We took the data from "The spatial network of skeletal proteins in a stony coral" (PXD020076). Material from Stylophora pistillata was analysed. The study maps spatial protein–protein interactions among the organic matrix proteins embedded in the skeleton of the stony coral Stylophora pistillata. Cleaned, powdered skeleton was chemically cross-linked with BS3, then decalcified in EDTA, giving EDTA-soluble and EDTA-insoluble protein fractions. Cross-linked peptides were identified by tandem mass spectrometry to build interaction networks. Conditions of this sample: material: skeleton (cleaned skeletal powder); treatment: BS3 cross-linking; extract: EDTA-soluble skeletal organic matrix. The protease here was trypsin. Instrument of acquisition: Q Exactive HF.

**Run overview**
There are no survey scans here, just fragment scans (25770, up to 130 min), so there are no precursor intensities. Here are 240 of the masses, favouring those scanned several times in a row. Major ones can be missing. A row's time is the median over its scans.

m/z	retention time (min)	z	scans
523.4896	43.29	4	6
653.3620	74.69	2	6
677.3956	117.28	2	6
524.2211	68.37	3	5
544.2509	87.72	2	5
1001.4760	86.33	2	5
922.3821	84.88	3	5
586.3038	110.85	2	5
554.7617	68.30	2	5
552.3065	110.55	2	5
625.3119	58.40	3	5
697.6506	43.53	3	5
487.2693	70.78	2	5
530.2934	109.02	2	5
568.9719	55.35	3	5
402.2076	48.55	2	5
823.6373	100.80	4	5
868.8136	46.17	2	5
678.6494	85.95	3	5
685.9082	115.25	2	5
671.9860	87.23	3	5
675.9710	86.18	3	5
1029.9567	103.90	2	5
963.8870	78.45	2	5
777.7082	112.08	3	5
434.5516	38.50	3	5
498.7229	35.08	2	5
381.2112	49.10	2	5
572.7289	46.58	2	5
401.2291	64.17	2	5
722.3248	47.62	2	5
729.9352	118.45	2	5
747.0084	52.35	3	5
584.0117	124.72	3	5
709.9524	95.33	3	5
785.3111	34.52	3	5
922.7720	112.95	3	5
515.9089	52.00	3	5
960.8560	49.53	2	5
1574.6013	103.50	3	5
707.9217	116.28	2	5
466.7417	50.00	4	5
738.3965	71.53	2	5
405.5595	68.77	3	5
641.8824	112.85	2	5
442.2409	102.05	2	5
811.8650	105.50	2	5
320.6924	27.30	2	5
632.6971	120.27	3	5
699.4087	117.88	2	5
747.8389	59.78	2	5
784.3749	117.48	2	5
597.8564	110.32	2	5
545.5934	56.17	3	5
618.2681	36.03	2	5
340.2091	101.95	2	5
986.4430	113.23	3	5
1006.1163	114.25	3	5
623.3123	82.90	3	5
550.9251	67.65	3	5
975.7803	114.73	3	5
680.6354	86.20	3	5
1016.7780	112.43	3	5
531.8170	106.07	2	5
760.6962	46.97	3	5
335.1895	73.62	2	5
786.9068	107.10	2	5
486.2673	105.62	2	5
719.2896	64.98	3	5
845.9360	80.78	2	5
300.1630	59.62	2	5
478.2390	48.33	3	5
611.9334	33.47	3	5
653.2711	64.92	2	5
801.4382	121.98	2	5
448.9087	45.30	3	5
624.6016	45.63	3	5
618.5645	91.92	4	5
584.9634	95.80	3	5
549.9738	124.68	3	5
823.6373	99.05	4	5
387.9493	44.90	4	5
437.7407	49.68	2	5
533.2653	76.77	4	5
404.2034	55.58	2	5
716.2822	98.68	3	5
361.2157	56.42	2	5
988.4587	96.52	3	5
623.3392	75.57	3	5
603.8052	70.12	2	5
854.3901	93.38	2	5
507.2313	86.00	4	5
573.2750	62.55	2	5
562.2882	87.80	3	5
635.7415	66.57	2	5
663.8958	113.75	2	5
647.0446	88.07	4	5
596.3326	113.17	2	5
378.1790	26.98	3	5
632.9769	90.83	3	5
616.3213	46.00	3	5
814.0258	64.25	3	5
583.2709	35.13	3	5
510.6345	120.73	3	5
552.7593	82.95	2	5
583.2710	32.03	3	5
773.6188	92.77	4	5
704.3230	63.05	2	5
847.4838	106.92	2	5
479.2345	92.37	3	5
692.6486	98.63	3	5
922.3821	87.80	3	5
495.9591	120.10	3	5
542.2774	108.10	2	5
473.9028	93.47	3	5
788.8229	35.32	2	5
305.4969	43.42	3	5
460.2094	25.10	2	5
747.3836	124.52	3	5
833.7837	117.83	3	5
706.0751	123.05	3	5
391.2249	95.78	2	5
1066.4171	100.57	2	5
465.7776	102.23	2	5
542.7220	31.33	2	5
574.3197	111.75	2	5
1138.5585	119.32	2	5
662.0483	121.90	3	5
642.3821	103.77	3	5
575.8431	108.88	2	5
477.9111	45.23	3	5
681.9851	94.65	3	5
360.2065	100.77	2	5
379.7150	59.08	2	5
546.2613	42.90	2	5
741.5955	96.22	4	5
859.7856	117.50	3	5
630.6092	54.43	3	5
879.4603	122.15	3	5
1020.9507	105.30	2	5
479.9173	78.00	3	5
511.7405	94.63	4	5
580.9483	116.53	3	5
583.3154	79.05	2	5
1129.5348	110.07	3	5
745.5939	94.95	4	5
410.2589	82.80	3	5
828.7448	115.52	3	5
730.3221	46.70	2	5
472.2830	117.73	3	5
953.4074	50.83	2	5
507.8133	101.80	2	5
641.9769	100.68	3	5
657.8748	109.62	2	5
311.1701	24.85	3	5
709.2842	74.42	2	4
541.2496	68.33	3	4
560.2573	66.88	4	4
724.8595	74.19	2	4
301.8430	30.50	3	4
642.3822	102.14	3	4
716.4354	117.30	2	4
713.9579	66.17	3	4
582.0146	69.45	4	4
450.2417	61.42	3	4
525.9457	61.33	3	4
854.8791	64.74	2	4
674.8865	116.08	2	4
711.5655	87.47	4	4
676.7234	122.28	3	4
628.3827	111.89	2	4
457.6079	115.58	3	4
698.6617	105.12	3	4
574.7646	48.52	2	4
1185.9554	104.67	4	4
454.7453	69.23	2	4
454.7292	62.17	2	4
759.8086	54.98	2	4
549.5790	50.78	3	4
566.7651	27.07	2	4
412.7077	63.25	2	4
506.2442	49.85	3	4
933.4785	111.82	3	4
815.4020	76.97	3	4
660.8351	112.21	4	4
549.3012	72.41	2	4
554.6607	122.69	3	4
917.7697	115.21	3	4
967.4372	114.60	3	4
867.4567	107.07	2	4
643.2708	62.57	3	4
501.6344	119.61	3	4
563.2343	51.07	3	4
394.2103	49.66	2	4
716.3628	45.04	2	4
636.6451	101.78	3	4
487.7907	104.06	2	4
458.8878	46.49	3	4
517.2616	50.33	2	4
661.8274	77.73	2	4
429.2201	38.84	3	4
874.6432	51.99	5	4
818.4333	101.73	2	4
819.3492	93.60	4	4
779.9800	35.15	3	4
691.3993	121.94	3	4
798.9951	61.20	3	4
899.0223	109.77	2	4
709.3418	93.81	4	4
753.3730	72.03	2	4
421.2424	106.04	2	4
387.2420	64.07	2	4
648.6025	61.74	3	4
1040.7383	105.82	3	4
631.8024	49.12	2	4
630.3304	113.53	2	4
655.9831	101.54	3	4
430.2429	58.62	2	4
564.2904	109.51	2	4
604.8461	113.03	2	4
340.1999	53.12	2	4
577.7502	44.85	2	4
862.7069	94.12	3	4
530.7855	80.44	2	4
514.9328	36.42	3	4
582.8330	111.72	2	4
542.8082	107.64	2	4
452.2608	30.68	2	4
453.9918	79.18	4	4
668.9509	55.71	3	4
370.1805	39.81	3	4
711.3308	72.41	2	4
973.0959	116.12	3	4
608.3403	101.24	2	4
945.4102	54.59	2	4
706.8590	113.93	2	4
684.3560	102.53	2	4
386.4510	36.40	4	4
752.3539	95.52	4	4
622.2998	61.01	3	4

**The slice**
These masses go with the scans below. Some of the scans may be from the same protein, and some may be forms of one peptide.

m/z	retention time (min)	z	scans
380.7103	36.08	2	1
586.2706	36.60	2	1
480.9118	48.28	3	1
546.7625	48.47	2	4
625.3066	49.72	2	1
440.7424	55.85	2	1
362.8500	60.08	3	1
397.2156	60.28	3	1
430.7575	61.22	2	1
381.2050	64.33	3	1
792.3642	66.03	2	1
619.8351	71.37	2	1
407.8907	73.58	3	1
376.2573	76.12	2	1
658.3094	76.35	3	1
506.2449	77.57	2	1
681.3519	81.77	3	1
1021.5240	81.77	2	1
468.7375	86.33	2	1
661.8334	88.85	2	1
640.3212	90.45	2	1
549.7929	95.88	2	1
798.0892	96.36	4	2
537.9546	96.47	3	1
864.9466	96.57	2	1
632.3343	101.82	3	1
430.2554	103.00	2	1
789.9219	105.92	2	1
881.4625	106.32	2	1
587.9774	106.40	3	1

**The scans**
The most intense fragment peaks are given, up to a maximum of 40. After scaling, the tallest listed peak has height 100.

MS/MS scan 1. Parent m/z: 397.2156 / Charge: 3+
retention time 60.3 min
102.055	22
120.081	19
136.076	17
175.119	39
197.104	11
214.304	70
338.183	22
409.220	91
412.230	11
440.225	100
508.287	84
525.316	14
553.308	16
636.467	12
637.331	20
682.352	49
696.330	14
Fragment assignments:
  175.119 y1
  338.183 y2
  409.220 y3
  508.287 y4
  637.331 y5
  440.225 b4
  553.308 b5
  682.352 b6
  197.104 b2-NH3
  412.230 a4
  525.316 a5
  102.055 E immonium
  136.076 Y immonium
Best hit: GRPEIEVAYR - almost certain

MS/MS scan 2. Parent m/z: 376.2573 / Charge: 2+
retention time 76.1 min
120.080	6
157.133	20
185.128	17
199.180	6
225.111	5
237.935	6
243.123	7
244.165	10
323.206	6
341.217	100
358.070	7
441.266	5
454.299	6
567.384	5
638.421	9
Fragment assignments:
  244.165 y2
  341.217 y3
  454.299 y4
  567.384 y5
  638.421 y6
  185.128 b2
  323.206 y3-H2O
  157.133 a2
Best hit: LAIIPPK - almost certain

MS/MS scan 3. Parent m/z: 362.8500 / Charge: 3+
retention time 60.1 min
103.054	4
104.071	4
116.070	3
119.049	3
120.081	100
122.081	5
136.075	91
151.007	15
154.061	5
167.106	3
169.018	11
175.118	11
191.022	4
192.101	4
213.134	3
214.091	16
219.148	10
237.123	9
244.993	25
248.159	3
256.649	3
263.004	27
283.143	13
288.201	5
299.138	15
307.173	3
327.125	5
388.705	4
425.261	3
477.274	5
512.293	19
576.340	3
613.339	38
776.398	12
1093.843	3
Fragment assignments:
  175.118 y1
  288.201 y2
  425.261 y3
  213.134 y3++
  512.293 y4
  256.649 y4++
  613.339 y5
  307.173 y5++
  776.398 y6
  388.705 y6++
  283.143 a2
  120.081 F immonium
  136.075 Y immonium
Best hit: FYYTSHLR - almost certain

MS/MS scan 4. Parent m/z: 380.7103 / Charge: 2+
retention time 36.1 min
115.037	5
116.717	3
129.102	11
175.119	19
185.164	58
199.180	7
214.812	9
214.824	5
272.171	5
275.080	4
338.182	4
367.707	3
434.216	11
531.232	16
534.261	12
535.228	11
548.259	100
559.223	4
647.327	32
Fragment assignments:
  175.119 y1
  434.216 y4
  548.259 y5
  647.327 y6
  531.232 y5-NH3
  185.164 a2
Best hit: IVNGAMR - highly likely

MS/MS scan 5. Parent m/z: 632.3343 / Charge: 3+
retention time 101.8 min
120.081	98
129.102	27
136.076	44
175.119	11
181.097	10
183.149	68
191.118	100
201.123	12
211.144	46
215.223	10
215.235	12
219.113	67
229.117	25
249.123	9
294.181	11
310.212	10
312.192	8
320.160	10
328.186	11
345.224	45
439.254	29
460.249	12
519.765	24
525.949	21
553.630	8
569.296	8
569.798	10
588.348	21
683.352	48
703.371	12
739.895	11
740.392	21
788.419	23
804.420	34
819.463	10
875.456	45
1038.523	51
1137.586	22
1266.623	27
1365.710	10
Fragment assignments:
  175.119 y1
  345.224 y3
  460.249 y4
  588.348 y5
  703.371 y6
  804.420 y7
  875.456 y8
  1038.523 y9
  519.765 y9++
  1137.586 y10
  569.296 y10++
  1266.623 y11
  1365.710 y12
  683.352 y12++
  739.895 y13++
  788.419 y14++
  525.949 y14+++
  219.113 b2
  320.160 b3
  740.392 b7-H2O
  191.118 a2
  183.149 int(PI-CO)
  201.123 int(VE-CO)
  211.144 int(PI)
  229.117 int(VE)
  249.123 int(FT)
  294.181 int(TPI-H2O)
  310.212 int(PIV)
  312.192 int(TPI)
  328.186 int(VEV)
  439.254 int(PIVE)
  120.081 F immonium
  136.076 Y immonium
  569.798 y10++ isotope
Best hit: AFTPIVEVYATDKDIGR - almost certain

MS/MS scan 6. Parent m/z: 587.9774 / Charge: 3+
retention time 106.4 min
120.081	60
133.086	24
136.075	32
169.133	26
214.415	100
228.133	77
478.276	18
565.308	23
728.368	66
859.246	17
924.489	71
Fragment assignments:
  478.276 y4
  565.308 y5
  728.368 y6
  924.489 y8
  228.133 b2
  120.081 F immonium
  136.075 Y immonium
Best hit: INIPDSPTPVYSFVGR - highly likely

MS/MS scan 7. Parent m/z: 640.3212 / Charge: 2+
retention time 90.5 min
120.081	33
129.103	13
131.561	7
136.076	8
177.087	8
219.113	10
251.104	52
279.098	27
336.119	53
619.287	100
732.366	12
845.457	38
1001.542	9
Fragment assignments:
  619.287 y6
  732.366 y7
  845.457 y8
  1001.542 y10
  279.098 b2
  336.119 b3
  129.103 y1-H2O
  251.104 a2
  136.076 Y immonium
Best hit: DYGVLIPC[Carbamidomethyl]GTGK - highly likely

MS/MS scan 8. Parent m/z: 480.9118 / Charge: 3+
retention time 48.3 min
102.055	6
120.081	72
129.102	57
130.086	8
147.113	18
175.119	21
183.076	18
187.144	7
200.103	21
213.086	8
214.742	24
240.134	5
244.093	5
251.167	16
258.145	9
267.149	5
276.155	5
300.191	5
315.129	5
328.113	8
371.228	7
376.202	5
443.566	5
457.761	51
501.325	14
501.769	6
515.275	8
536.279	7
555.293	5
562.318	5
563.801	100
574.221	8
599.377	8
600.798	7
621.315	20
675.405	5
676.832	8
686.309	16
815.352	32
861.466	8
Fragment assignments:
  175.119 y1
  501.325 y4
  251.167 y4++
  457.761 y8++
  515.275 y9++
  563.801 y10++
  376.202 y10+++
  621.315 y11++
  200.103 b2
  315.129 b3
  555.293 y10-NH3++
  676.832 y12-NH3++
  183.076 b2-NH3
  213.086 int(DP)
  244.093 int(QD)
  328.113 int(DPD)
Best hit: AQDPDIGQN[Deamidated]GRLR - almost certain

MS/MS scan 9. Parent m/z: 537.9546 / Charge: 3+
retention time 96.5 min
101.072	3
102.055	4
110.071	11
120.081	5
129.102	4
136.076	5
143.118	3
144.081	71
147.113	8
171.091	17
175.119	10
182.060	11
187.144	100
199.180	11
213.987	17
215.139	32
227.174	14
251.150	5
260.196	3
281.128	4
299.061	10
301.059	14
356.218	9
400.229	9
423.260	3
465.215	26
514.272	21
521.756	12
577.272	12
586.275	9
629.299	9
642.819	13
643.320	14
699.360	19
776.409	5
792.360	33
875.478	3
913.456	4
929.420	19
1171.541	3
Fragment assignments:
  175.119 y1
  400.229 y3
  514.272 y4
  629.299 y5
  792.360 y6
  929.420 y7
  465.215 y7++
  521.756 y8++
  1171.541 y9
  586.275 y9++
  642.819 y10++
  699.360 y11++
  215.139 b2
  577.272 y9-H2O++
  187.144 a2
  199.180 int(LL-CO)
  227.174 int(LL)
  251.150 int(LH)
  356.218 int(LLE)
  101.072 Q immonium
  102.055 E immonium
  110.071 H immonium
  136.076 Y immonium
  643.320 y10++ isotope
Best hit: TLLLELHYDNPQR - almost certain

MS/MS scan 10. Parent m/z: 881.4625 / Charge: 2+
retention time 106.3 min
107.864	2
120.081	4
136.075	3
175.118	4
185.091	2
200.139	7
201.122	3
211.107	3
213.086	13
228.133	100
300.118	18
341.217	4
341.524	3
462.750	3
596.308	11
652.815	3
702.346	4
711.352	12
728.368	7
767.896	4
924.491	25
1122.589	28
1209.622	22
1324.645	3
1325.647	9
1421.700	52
The same neutral mass as scan 6, at another charge and at about the same time. Recurring here: scan 6's b2, y6 and y8.
Fragment assignments:
  175.118 y1
  728.368 y6
  924.491 y8
  462.750 y8++
  1122.589 y10
  1209.622 y11
  1324.645 y12
  1421.700 y13
  711.352 y13++
  767.896 y14++
  228.133 b2
  341.217 b3
  596.308 y11-H2O++
  702.346 y13-H2O++
  211.107 b2-NH3
  200.139 a2
  185.091 int(SP)
  213.086 int(PD)
  300.118 int(PDS)
  120.081 F immonium
  136.075 Y immonium
Best hit: INIPDSPTPVYSFVGR - almost certain

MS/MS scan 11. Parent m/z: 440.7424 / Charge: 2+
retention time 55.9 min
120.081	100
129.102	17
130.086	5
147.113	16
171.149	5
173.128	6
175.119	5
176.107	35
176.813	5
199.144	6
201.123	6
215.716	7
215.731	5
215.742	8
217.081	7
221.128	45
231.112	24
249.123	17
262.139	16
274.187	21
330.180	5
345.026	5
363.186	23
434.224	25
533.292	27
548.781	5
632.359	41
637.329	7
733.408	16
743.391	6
Fragment assignments:
  147.113 y1
  262.139 y2
  363.186 y3
  434.224 y4
  533.292 y5
  632.359 y6
  733.408 y7
  249.123 b2
  129.102 y1-H2O
  130.086 y1-NH3
  231.112 b2-H2O
  330.180 b3-H2O
  221.128 a2
  171.149 int(VV-CO)
  173.128 int(TV-CO)
  199.144 int(VV)
  201.123 int(TV)
  217.081 int(TD)
  120.081 F immonium
Best hit: FTVVATDK - almost certain

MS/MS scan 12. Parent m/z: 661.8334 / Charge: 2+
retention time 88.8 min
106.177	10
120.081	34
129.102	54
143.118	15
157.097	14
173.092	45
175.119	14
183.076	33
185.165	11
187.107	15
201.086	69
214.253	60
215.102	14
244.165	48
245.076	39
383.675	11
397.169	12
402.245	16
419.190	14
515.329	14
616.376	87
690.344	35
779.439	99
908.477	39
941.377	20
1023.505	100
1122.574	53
Fragment assignments:
  175.119 y1
  402.245 y3
  515.329 y4
  616.376 y5
  779.439 y6
  908.477 y7
  1023.505 y8
  1122.574 y9
  201.086 b2
  183.076 b2-H2O
  397.169 b4-H2O
  173.092 a2
  187.107 int(VD-CO)
  215.102 int(VD)
  245.076 int(DE)
Best hit: EAVDEYTLNIR - almost certain

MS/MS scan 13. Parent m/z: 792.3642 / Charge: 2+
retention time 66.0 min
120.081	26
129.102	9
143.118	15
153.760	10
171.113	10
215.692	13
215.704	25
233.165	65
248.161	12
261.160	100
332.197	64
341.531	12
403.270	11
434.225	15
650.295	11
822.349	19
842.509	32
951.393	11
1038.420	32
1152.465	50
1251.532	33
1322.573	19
Fragment assignments:
  248.161 y2
  434.225 y4
  650.295 y6
  822.349 y8
  951.393 y9
  1038.420 y10
  1152.465 y11
  1251.532 y12
  1322.573 y13
  261.160 b2
  332.197 b3
  129.102 y1-H2O
  233.165 a2
  143.118 int(AV-CO)
  171.113 int(AV)
  120.081 F immonium
Best hit: LFAVNSEGDSEADTK with an M+1 precursor - almost certain

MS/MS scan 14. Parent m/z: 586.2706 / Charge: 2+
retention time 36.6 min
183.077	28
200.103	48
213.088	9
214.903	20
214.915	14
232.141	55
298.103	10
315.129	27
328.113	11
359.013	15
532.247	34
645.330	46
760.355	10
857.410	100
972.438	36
Compared with scan 8, this peptide measures about 269.19 Da lighter. The peaks in common include scan 8's b2 and b3. Shifted by that mass: that scan's y4 to 232.141 (y2 here).
Fragment assignments:
  232.141 y2
  532.247 y5
  645.330 y6
  760.355 y7
  857.410 y8
  972.438 y9
  200.103 b2
  315.129 b3
  183.077 b2-NH3
  298.103 b3-NH3
  213.088 int(DP)
  328.113 int(DPD)
Best hit: AQDPDIGQN[Deamidated]GR - almost certain

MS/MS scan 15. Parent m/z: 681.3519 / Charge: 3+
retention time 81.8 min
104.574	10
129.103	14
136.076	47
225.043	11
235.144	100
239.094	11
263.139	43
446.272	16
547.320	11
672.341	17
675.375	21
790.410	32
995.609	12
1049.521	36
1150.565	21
Fragment assignments:
  446.272 y4
  547.320 y5
  675.375 y6
  790.410 y7
  1049.521 y10
  1150.565 y11
  263.139 b2
  235.144 a2
  136.076 Y immonium
Best hit: YVATTVTGVTGTTN[Deamidated]QTTGLR - highly likely

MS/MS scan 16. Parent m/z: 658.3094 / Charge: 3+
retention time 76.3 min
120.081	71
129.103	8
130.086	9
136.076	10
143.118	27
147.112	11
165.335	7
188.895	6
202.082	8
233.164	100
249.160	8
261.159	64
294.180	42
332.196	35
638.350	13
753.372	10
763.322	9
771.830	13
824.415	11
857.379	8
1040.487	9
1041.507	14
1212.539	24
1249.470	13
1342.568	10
Fragment assignments:
  147.112 y1
  294.180 y2
  638.350 y5
  753.372 y6
  824.415 y7
  1040.487 y9
  1212.539 y11
  771.830 y14++
  261.159 b2
  332.196 b3
  129.103 y1-H2O
  130.086 y1-NH3
  763.322 y14-NH3++
  233.164 a2
  202.082 int(NS)
  120.081 F immonium
Best hit: LFAVNSEGDSEADTKDFK - almost certain

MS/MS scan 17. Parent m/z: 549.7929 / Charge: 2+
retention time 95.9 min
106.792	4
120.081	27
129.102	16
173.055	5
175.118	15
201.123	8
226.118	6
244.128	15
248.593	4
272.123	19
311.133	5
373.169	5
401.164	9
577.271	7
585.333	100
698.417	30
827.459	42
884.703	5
Fragment assignments:
  175.118 y1
  585.333 y5
  698.417 y6
  827.459 y7
  173.055 b2
  272.123 b3
  401.164 b4
  244.128 a3
  373.169 a4
Best hit: N[Deamidated]GVELPEIAR - almost certain

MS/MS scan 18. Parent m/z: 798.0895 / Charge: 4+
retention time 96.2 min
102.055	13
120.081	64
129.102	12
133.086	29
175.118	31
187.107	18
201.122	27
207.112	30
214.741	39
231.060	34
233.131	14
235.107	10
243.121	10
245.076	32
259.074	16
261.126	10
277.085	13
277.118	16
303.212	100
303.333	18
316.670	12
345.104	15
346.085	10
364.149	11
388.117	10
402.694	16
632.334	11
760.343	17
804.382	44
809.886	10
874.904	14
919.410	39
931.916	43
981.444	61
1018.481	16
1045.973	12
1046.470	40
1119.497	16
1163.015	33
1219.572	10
Fragment assignments: none
Best hit: no confident match

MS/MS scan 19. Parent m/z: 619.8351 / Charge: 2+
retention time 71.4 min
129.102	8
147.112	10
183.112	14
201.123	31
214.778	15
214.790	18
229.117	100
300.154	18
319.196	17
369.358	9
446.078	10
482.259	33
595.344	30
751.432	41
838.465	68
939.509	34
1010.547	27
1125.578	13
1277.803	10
Fragment assignments:
  147.112 y1
  319.196 y3
  482.259 y4
  595.344 y5
  751.432 y7
  838.465 y8
  939.509 y9
  1010.547 y10
  1125.578 y11
  229.117 b2
  300.154 b3
  129.102 y1-H2O
  201.123 a2
Best hit: LN[Deamidated]ATSGVIYTAK - almost certain

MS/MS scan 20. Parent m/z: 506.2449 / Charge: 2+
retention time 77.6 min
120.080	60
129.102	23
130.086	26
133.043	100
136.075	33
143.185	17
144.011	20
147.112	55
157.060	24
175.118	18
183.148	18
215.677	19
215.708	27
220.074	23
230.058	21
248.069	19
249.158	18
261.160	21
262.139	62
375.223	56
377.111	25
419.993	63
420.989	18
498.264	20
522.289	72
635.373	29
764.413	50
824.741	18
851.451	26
Fragment assignments:
  147.112 y1
  262.139 y2
  375.223 y3
  522.289 y4
  635.373 y5
  764.413 y6
  851.451 y7
  248.069 b2
  377.111 b3
  129.102 y1-H2O
  130.086 y1-NH3
  230.058 b2-H2O
  133.043 a1
  220.074 a2
  261.160 int(LF)
  120.080 F immonium
Best hit: C[Carbamidomethyl]SELFLN[Deamidated]K - almost certain

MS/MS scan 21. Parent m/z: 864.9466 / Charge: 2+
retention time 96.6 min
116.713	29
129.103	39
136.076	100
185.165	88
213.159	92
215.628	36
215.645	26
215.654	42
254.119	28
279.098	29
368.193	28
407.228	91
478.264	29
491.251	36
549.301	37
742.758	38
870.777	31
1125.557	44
Fragment assignments:
  407.228 y3
  478.264 y4
  549.301 y5
  1125.557 y10
  213.159 b2
  491.251 b4
  129.103 y1-H2O
  185.165 a2
  279.098 int(YN[Deamidated])
  368.193 int(PQAA)
  136.076 Y immonium
Best hit: LVYN[Deamidated]ISYTPQAAPYK - highly likely

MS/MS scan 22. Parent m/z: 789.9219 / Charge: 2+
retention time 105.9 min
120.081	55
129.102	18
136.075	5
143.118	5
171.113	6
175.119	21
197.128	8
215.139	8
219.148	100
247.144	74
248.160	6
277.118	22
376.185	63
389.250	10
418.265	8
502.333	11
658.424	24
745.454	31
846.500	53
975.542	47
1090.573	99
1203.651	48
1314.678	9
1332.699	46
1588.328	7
Fragment assignments:
  175.119 y1
  389.250 y3
  502.333 y4
  658.424 y6
  745.454 y7
  846.500 y8
  975.542 y9
  1090.573 y10
  1203.651 y11
  1332.699 y12
  247.144 b2
  376.185 b3
  1314.678 y12-H2O
  219.148 a2
  197.128 int(IT-H2O)
  215.139 int(IT)
  277.118 int(FE)
  120.081 F immonium
Best hit: VFEIN[Deamidated]ETSGVITLR - almost certain

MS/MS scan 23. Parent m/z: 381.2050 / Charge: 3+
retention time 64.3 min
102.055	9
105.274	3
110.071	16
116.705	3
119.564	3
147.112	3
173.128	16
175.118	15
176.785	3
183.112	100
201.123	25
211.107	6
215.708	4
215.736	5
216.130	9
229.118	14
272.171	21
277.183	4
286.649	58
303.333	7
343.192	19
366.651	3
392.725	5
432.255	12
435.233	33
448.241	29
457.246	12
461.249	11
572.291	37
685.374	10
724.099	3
Fragment assignments:
  175.118 y1
  272.171 y2
  435.233 y3
  572.291 y4
  286.649 y4++
  685.374 y5
  343.192 y5++
  392.725 y6++
  457.246 y7++
  229.118 b2
  448.241 y7-H2O++
  211.107 b2-H2O
  102.055 a1
  201.123 a2
  110.071 H immonium
Best hit: EVEVIHYPR - almost certain

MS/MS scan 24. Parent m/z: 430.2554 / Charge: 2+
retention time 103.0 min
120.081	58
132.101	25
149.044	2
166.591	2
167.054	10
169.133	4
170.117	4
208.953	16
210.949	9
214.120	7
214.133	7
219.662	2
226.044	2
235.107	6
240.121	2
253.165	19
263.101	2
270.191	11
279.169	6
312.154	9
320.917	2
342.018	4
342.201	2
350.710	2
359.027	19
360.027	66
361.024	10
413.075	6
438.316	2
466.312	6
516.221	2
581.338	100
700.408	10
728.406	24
Fragment assignments:
  132.101 y1
  279.169 y2
  270.191 b2
  466.312 b4
  581.338 b5
  728.406 b6
  253.165 b2-NH3
  438.316 a4
  700.408 a6
  235.107 int(DF-CO)
  263.101 int(DF)
  312.154 int(PVD)
  120.081 F immonium
Best hit: IRPVDFL - highly likely

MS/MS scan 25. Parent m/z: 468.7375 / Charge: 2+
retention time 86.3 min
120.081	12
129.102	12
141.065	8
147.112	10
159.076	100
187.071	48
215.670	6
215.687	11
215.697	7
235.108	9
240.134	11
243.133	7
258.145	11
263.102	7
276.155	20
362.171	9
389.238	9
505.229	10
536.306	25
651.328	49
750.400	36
Fragment assignments:
  147.112 y1
  276.155 y2
  389.238 y3
  536.306 y4
  651.328 y5
  750.400 y6
  187.071 b2
  129.102 y1-H2O
  159.076 a2
  258.145 a3
  235.108 int(DF-CO)
  243.133 int(LE)
  263.102 int(DF)
  362.171 int(VDF)
  505.229 int(DFLE)
  120.081 F immonium
Best hit: DAVDFLEK - almost certain

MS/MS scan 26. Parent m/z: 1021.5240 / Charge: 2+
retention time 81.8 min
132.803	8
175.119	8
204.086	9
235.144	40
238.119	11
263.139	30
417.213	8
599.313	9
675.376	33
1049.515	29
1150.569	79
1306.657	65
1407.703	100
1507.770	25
Same neutral mass as scan 15, at another charge and at about the same time. Shared peaks include scan 15's b2, y6, y10 and y11.
Fragment assignments:
  175.119 y1
  675.376 y6
  1049.515 y10
  1150.569 y11
  1306.657 y13
  1407.703 y14
  263.139 b2
  417.213 b4-H2O
  235.144 a2
Best hit: YVATTVTGVTGTTN[Deamidated]QTTGLR - highly likely

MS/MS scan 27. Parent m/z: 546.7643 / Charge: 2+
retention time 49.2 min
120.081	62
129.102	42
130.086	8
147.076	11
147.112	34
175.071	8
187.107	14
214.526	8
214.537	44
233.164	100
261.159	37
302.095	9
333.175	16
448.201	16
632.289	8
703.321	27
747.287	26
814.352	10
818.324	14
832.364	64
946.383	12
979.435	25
Fragment assignments:
  147.112 y1
  333.175 y3
  448.201 y4
  632.289 y6
  703.321 y7
  832.364 y8
  979.435 y9
  261.159 b2
  129.102 y1-H2O
  130.086 y1-NH3
  814.352 y8-H2O
  233.164 a2
  302.095 int(N[Deamidated]GE)
  120.081 F immonium
Best hit: IFEASPN[Deamidated]GEK - almost certain

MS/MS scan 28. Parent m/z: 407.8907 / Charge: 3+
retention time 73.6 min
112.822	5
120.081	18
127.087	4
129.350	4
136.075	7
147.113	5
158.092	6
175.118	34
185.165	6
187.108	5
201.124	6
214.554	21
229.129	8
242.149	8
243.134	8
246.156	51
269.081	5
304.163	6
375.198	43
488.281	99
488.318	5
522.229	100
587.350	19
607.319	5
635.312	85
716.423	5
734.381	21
Fragment assignments:
  175.118 y1
  246.156 y2
  375.198 y3
  488.281 y4
  587.350 y5
  522.229 b4
  635.312 b5
  734.381 b6
  158.092 y1-NH3
  229.129 y2-NH3
  607.319 a5
  243.134 int(IE)
  136.075 Y immonium
Best hit: SRYDLVIEAR - almost certain

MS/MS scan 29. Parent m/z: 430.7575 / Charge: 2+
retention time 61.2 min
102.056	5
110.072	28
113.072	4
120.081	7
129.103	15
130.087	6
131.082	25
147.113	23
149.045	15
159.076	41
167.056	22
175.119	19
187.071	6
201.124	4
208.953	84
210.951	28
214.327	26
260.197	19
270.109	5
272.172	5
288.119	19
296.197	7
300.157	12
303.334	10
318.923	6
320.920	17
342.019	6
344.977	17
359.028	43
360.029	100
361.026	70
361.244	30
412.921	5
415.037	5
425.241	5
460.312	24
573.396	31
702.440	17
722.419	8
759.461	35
Fragment assignments:
  147.113 y1
  260.197 y2
  361.244 y3
  460.312 y4
  573.396 y5
  702.440 y6
  759.461 y7
  159.076 b2
  288.119 b3
  129.103 y1-H2O
  130.087 y1-NH3
  270.109 b3-H2O
  131.082 a2
  300.157 int(GEI)
  102.056 E immonium
Best hit: TGEIVTIK - almost certain

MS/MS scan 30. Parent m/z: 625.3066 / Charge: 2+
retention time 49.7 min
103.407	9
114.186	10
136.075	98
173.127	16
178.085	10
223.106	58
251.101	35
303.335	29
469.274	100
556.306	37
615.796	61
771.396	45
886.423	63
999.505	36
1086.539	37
Fragment assignments:
  469.274 y5
  556.306 y6
  771.396 y8
  886.423 y9
  999.505 y10
  1086.539 y11
  251.101 b2
  223.106 a2
  136.075 Y immonium
Best hit: YSIDSQSPGPAK - almost certain

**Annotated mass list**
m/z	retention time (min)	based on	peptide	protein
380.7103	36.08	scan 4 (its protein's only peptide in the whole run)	IVNGAMR	Meiotic recombination protein REC8-like (A0A2B4SIQ2) (rests on one peptide)
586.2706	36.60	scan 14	AQDPDIGQN[Deamidated]GR	Protein dachsous (A0A2B4RUG8)
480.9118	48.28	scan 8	AQDPDIGQN[Deamidated]GRLR	Protein dachsous (A0A2B4RUG8)
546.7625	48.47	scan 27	IFEASPN[Deamidated]GEK	Apolipophorin (A0A2B4RUI0)
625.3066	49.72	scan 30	YSIDSQSPGPAK	Protein dachsous (A0A2B4RUG8)
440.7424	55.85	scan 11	FTVVATDK	Protein dachsous (A0A2B4RUG8)
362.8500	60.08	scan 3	FYYTSHLR	Moxd1
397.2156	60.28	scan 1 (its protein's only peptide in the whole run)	GRPEIEVAYR	FST (rests on one peptide)
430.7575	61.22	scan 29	TGEIVTIK	Protein dachsous (A0A2B4RUG8)
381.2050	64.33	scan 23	EVEVIHYPR	Ncam1
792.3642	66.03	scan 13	LFAVNSEGDSEADTK with an M+1 precursor	Ncam1
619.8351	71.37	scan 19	LN[Deamidated]ATSGVIYTAK	Protein dachsous (A0A2B4RUG8)
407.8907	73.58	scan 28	SRYDLVIEAR	Protein dachsous (A0A2B4RUG8)
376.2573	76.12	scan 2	LAIIPPK	Moxd1
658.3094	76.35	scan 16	LFAVNSEGDSEADTKDFK	Ncam1
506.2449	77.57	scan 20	C[Carbamidomethyl]SELFLN[Deamidated]K	Apolipophorin (A0A2B4RUI0)
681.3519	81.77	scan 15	YVATTVTGVTGTTN[Deamidated]QTTGLR	Apolipophorin (A0A2B4RUI0)
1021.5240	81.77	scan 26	YVATTVTGVTGTTN[Deamidated]QTTGLR	Apolipophorin (A0A2B4RUI0)
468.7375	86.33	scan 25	DAVDFLEK	Apolipophorin (A0A2B4RUI0)
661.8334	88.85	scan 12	EAVDEYTLNIR	Protein dachsous (A0A2B4RUG8)
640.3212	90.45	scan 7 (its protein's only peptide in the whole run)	DYGVLIPC[Carbamidomethyl]GTGK	APLP1 (rests on one peptide)
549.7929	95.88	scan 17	N[Deamidated]GVELPEIAR	Moxd1
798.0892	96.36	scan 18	unassigned	-
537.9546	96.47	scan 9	TLLLELHYDNPQR	Moxd1
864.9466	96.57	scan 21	LVYN[Deamidated]ISYTPQAAPYK	Protein dachsous (A0A2B4RUG8)
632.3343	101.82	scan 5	AFTPIVEVYATDKDIGR	Protein dachsous (A0A2B4RUG8)
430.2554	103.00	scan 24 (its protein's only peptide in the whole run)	IRPVDFL	ANGPTL7 (rests on one peptide)
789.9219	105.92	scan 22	VFEIN[Deamidated]ETSGVITLR	Protein dachsous (A0A2B4RUG8)
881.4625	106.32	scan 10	INIPDSPTPVYSFVGR	Ncam1
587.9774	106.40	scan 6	INIPDSPTPVYSFVGR	Ncam1

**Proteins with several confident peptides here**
- Scans 2, 3, 9 and 17: 4 peptides of DBH-like monooxygenase protein 1 (Moxd1, A0A2B4RED0). These scans cover residues 306-318, 330-337, 353-359 and 411-420 of its 604 residues.
- Scans 5, 8, 11, 12, 14, 19, 21, 22, 28, 29 and 30: 11 peptides of Protein dachsous (ds, A0A2B4RUG8). These scans cover residues 261-277, 503-517, 1065-1072, 1350-1363, 1445-1456, 1475-1485, 1752-1764, 1797-1806, 2402-2413 and 2613-2620 of its 3342 residues.
- Scans 6, 10, 13, 16 and 23: 4 peptides of Neural cell adhesion molecule 1 (Ncam1, A0A2B4S6H3). These scans cover residues 276-284, 433-448 and 691-708 of its 793 residues.
- Scans 15, 20, 25, 26 and 27: 4 peptides of Apolipophorin (2, A0A2B4RUI0). These scans cover residues 44-63, 87-96, 476-483 and 2622-2629 of its 2976 residues.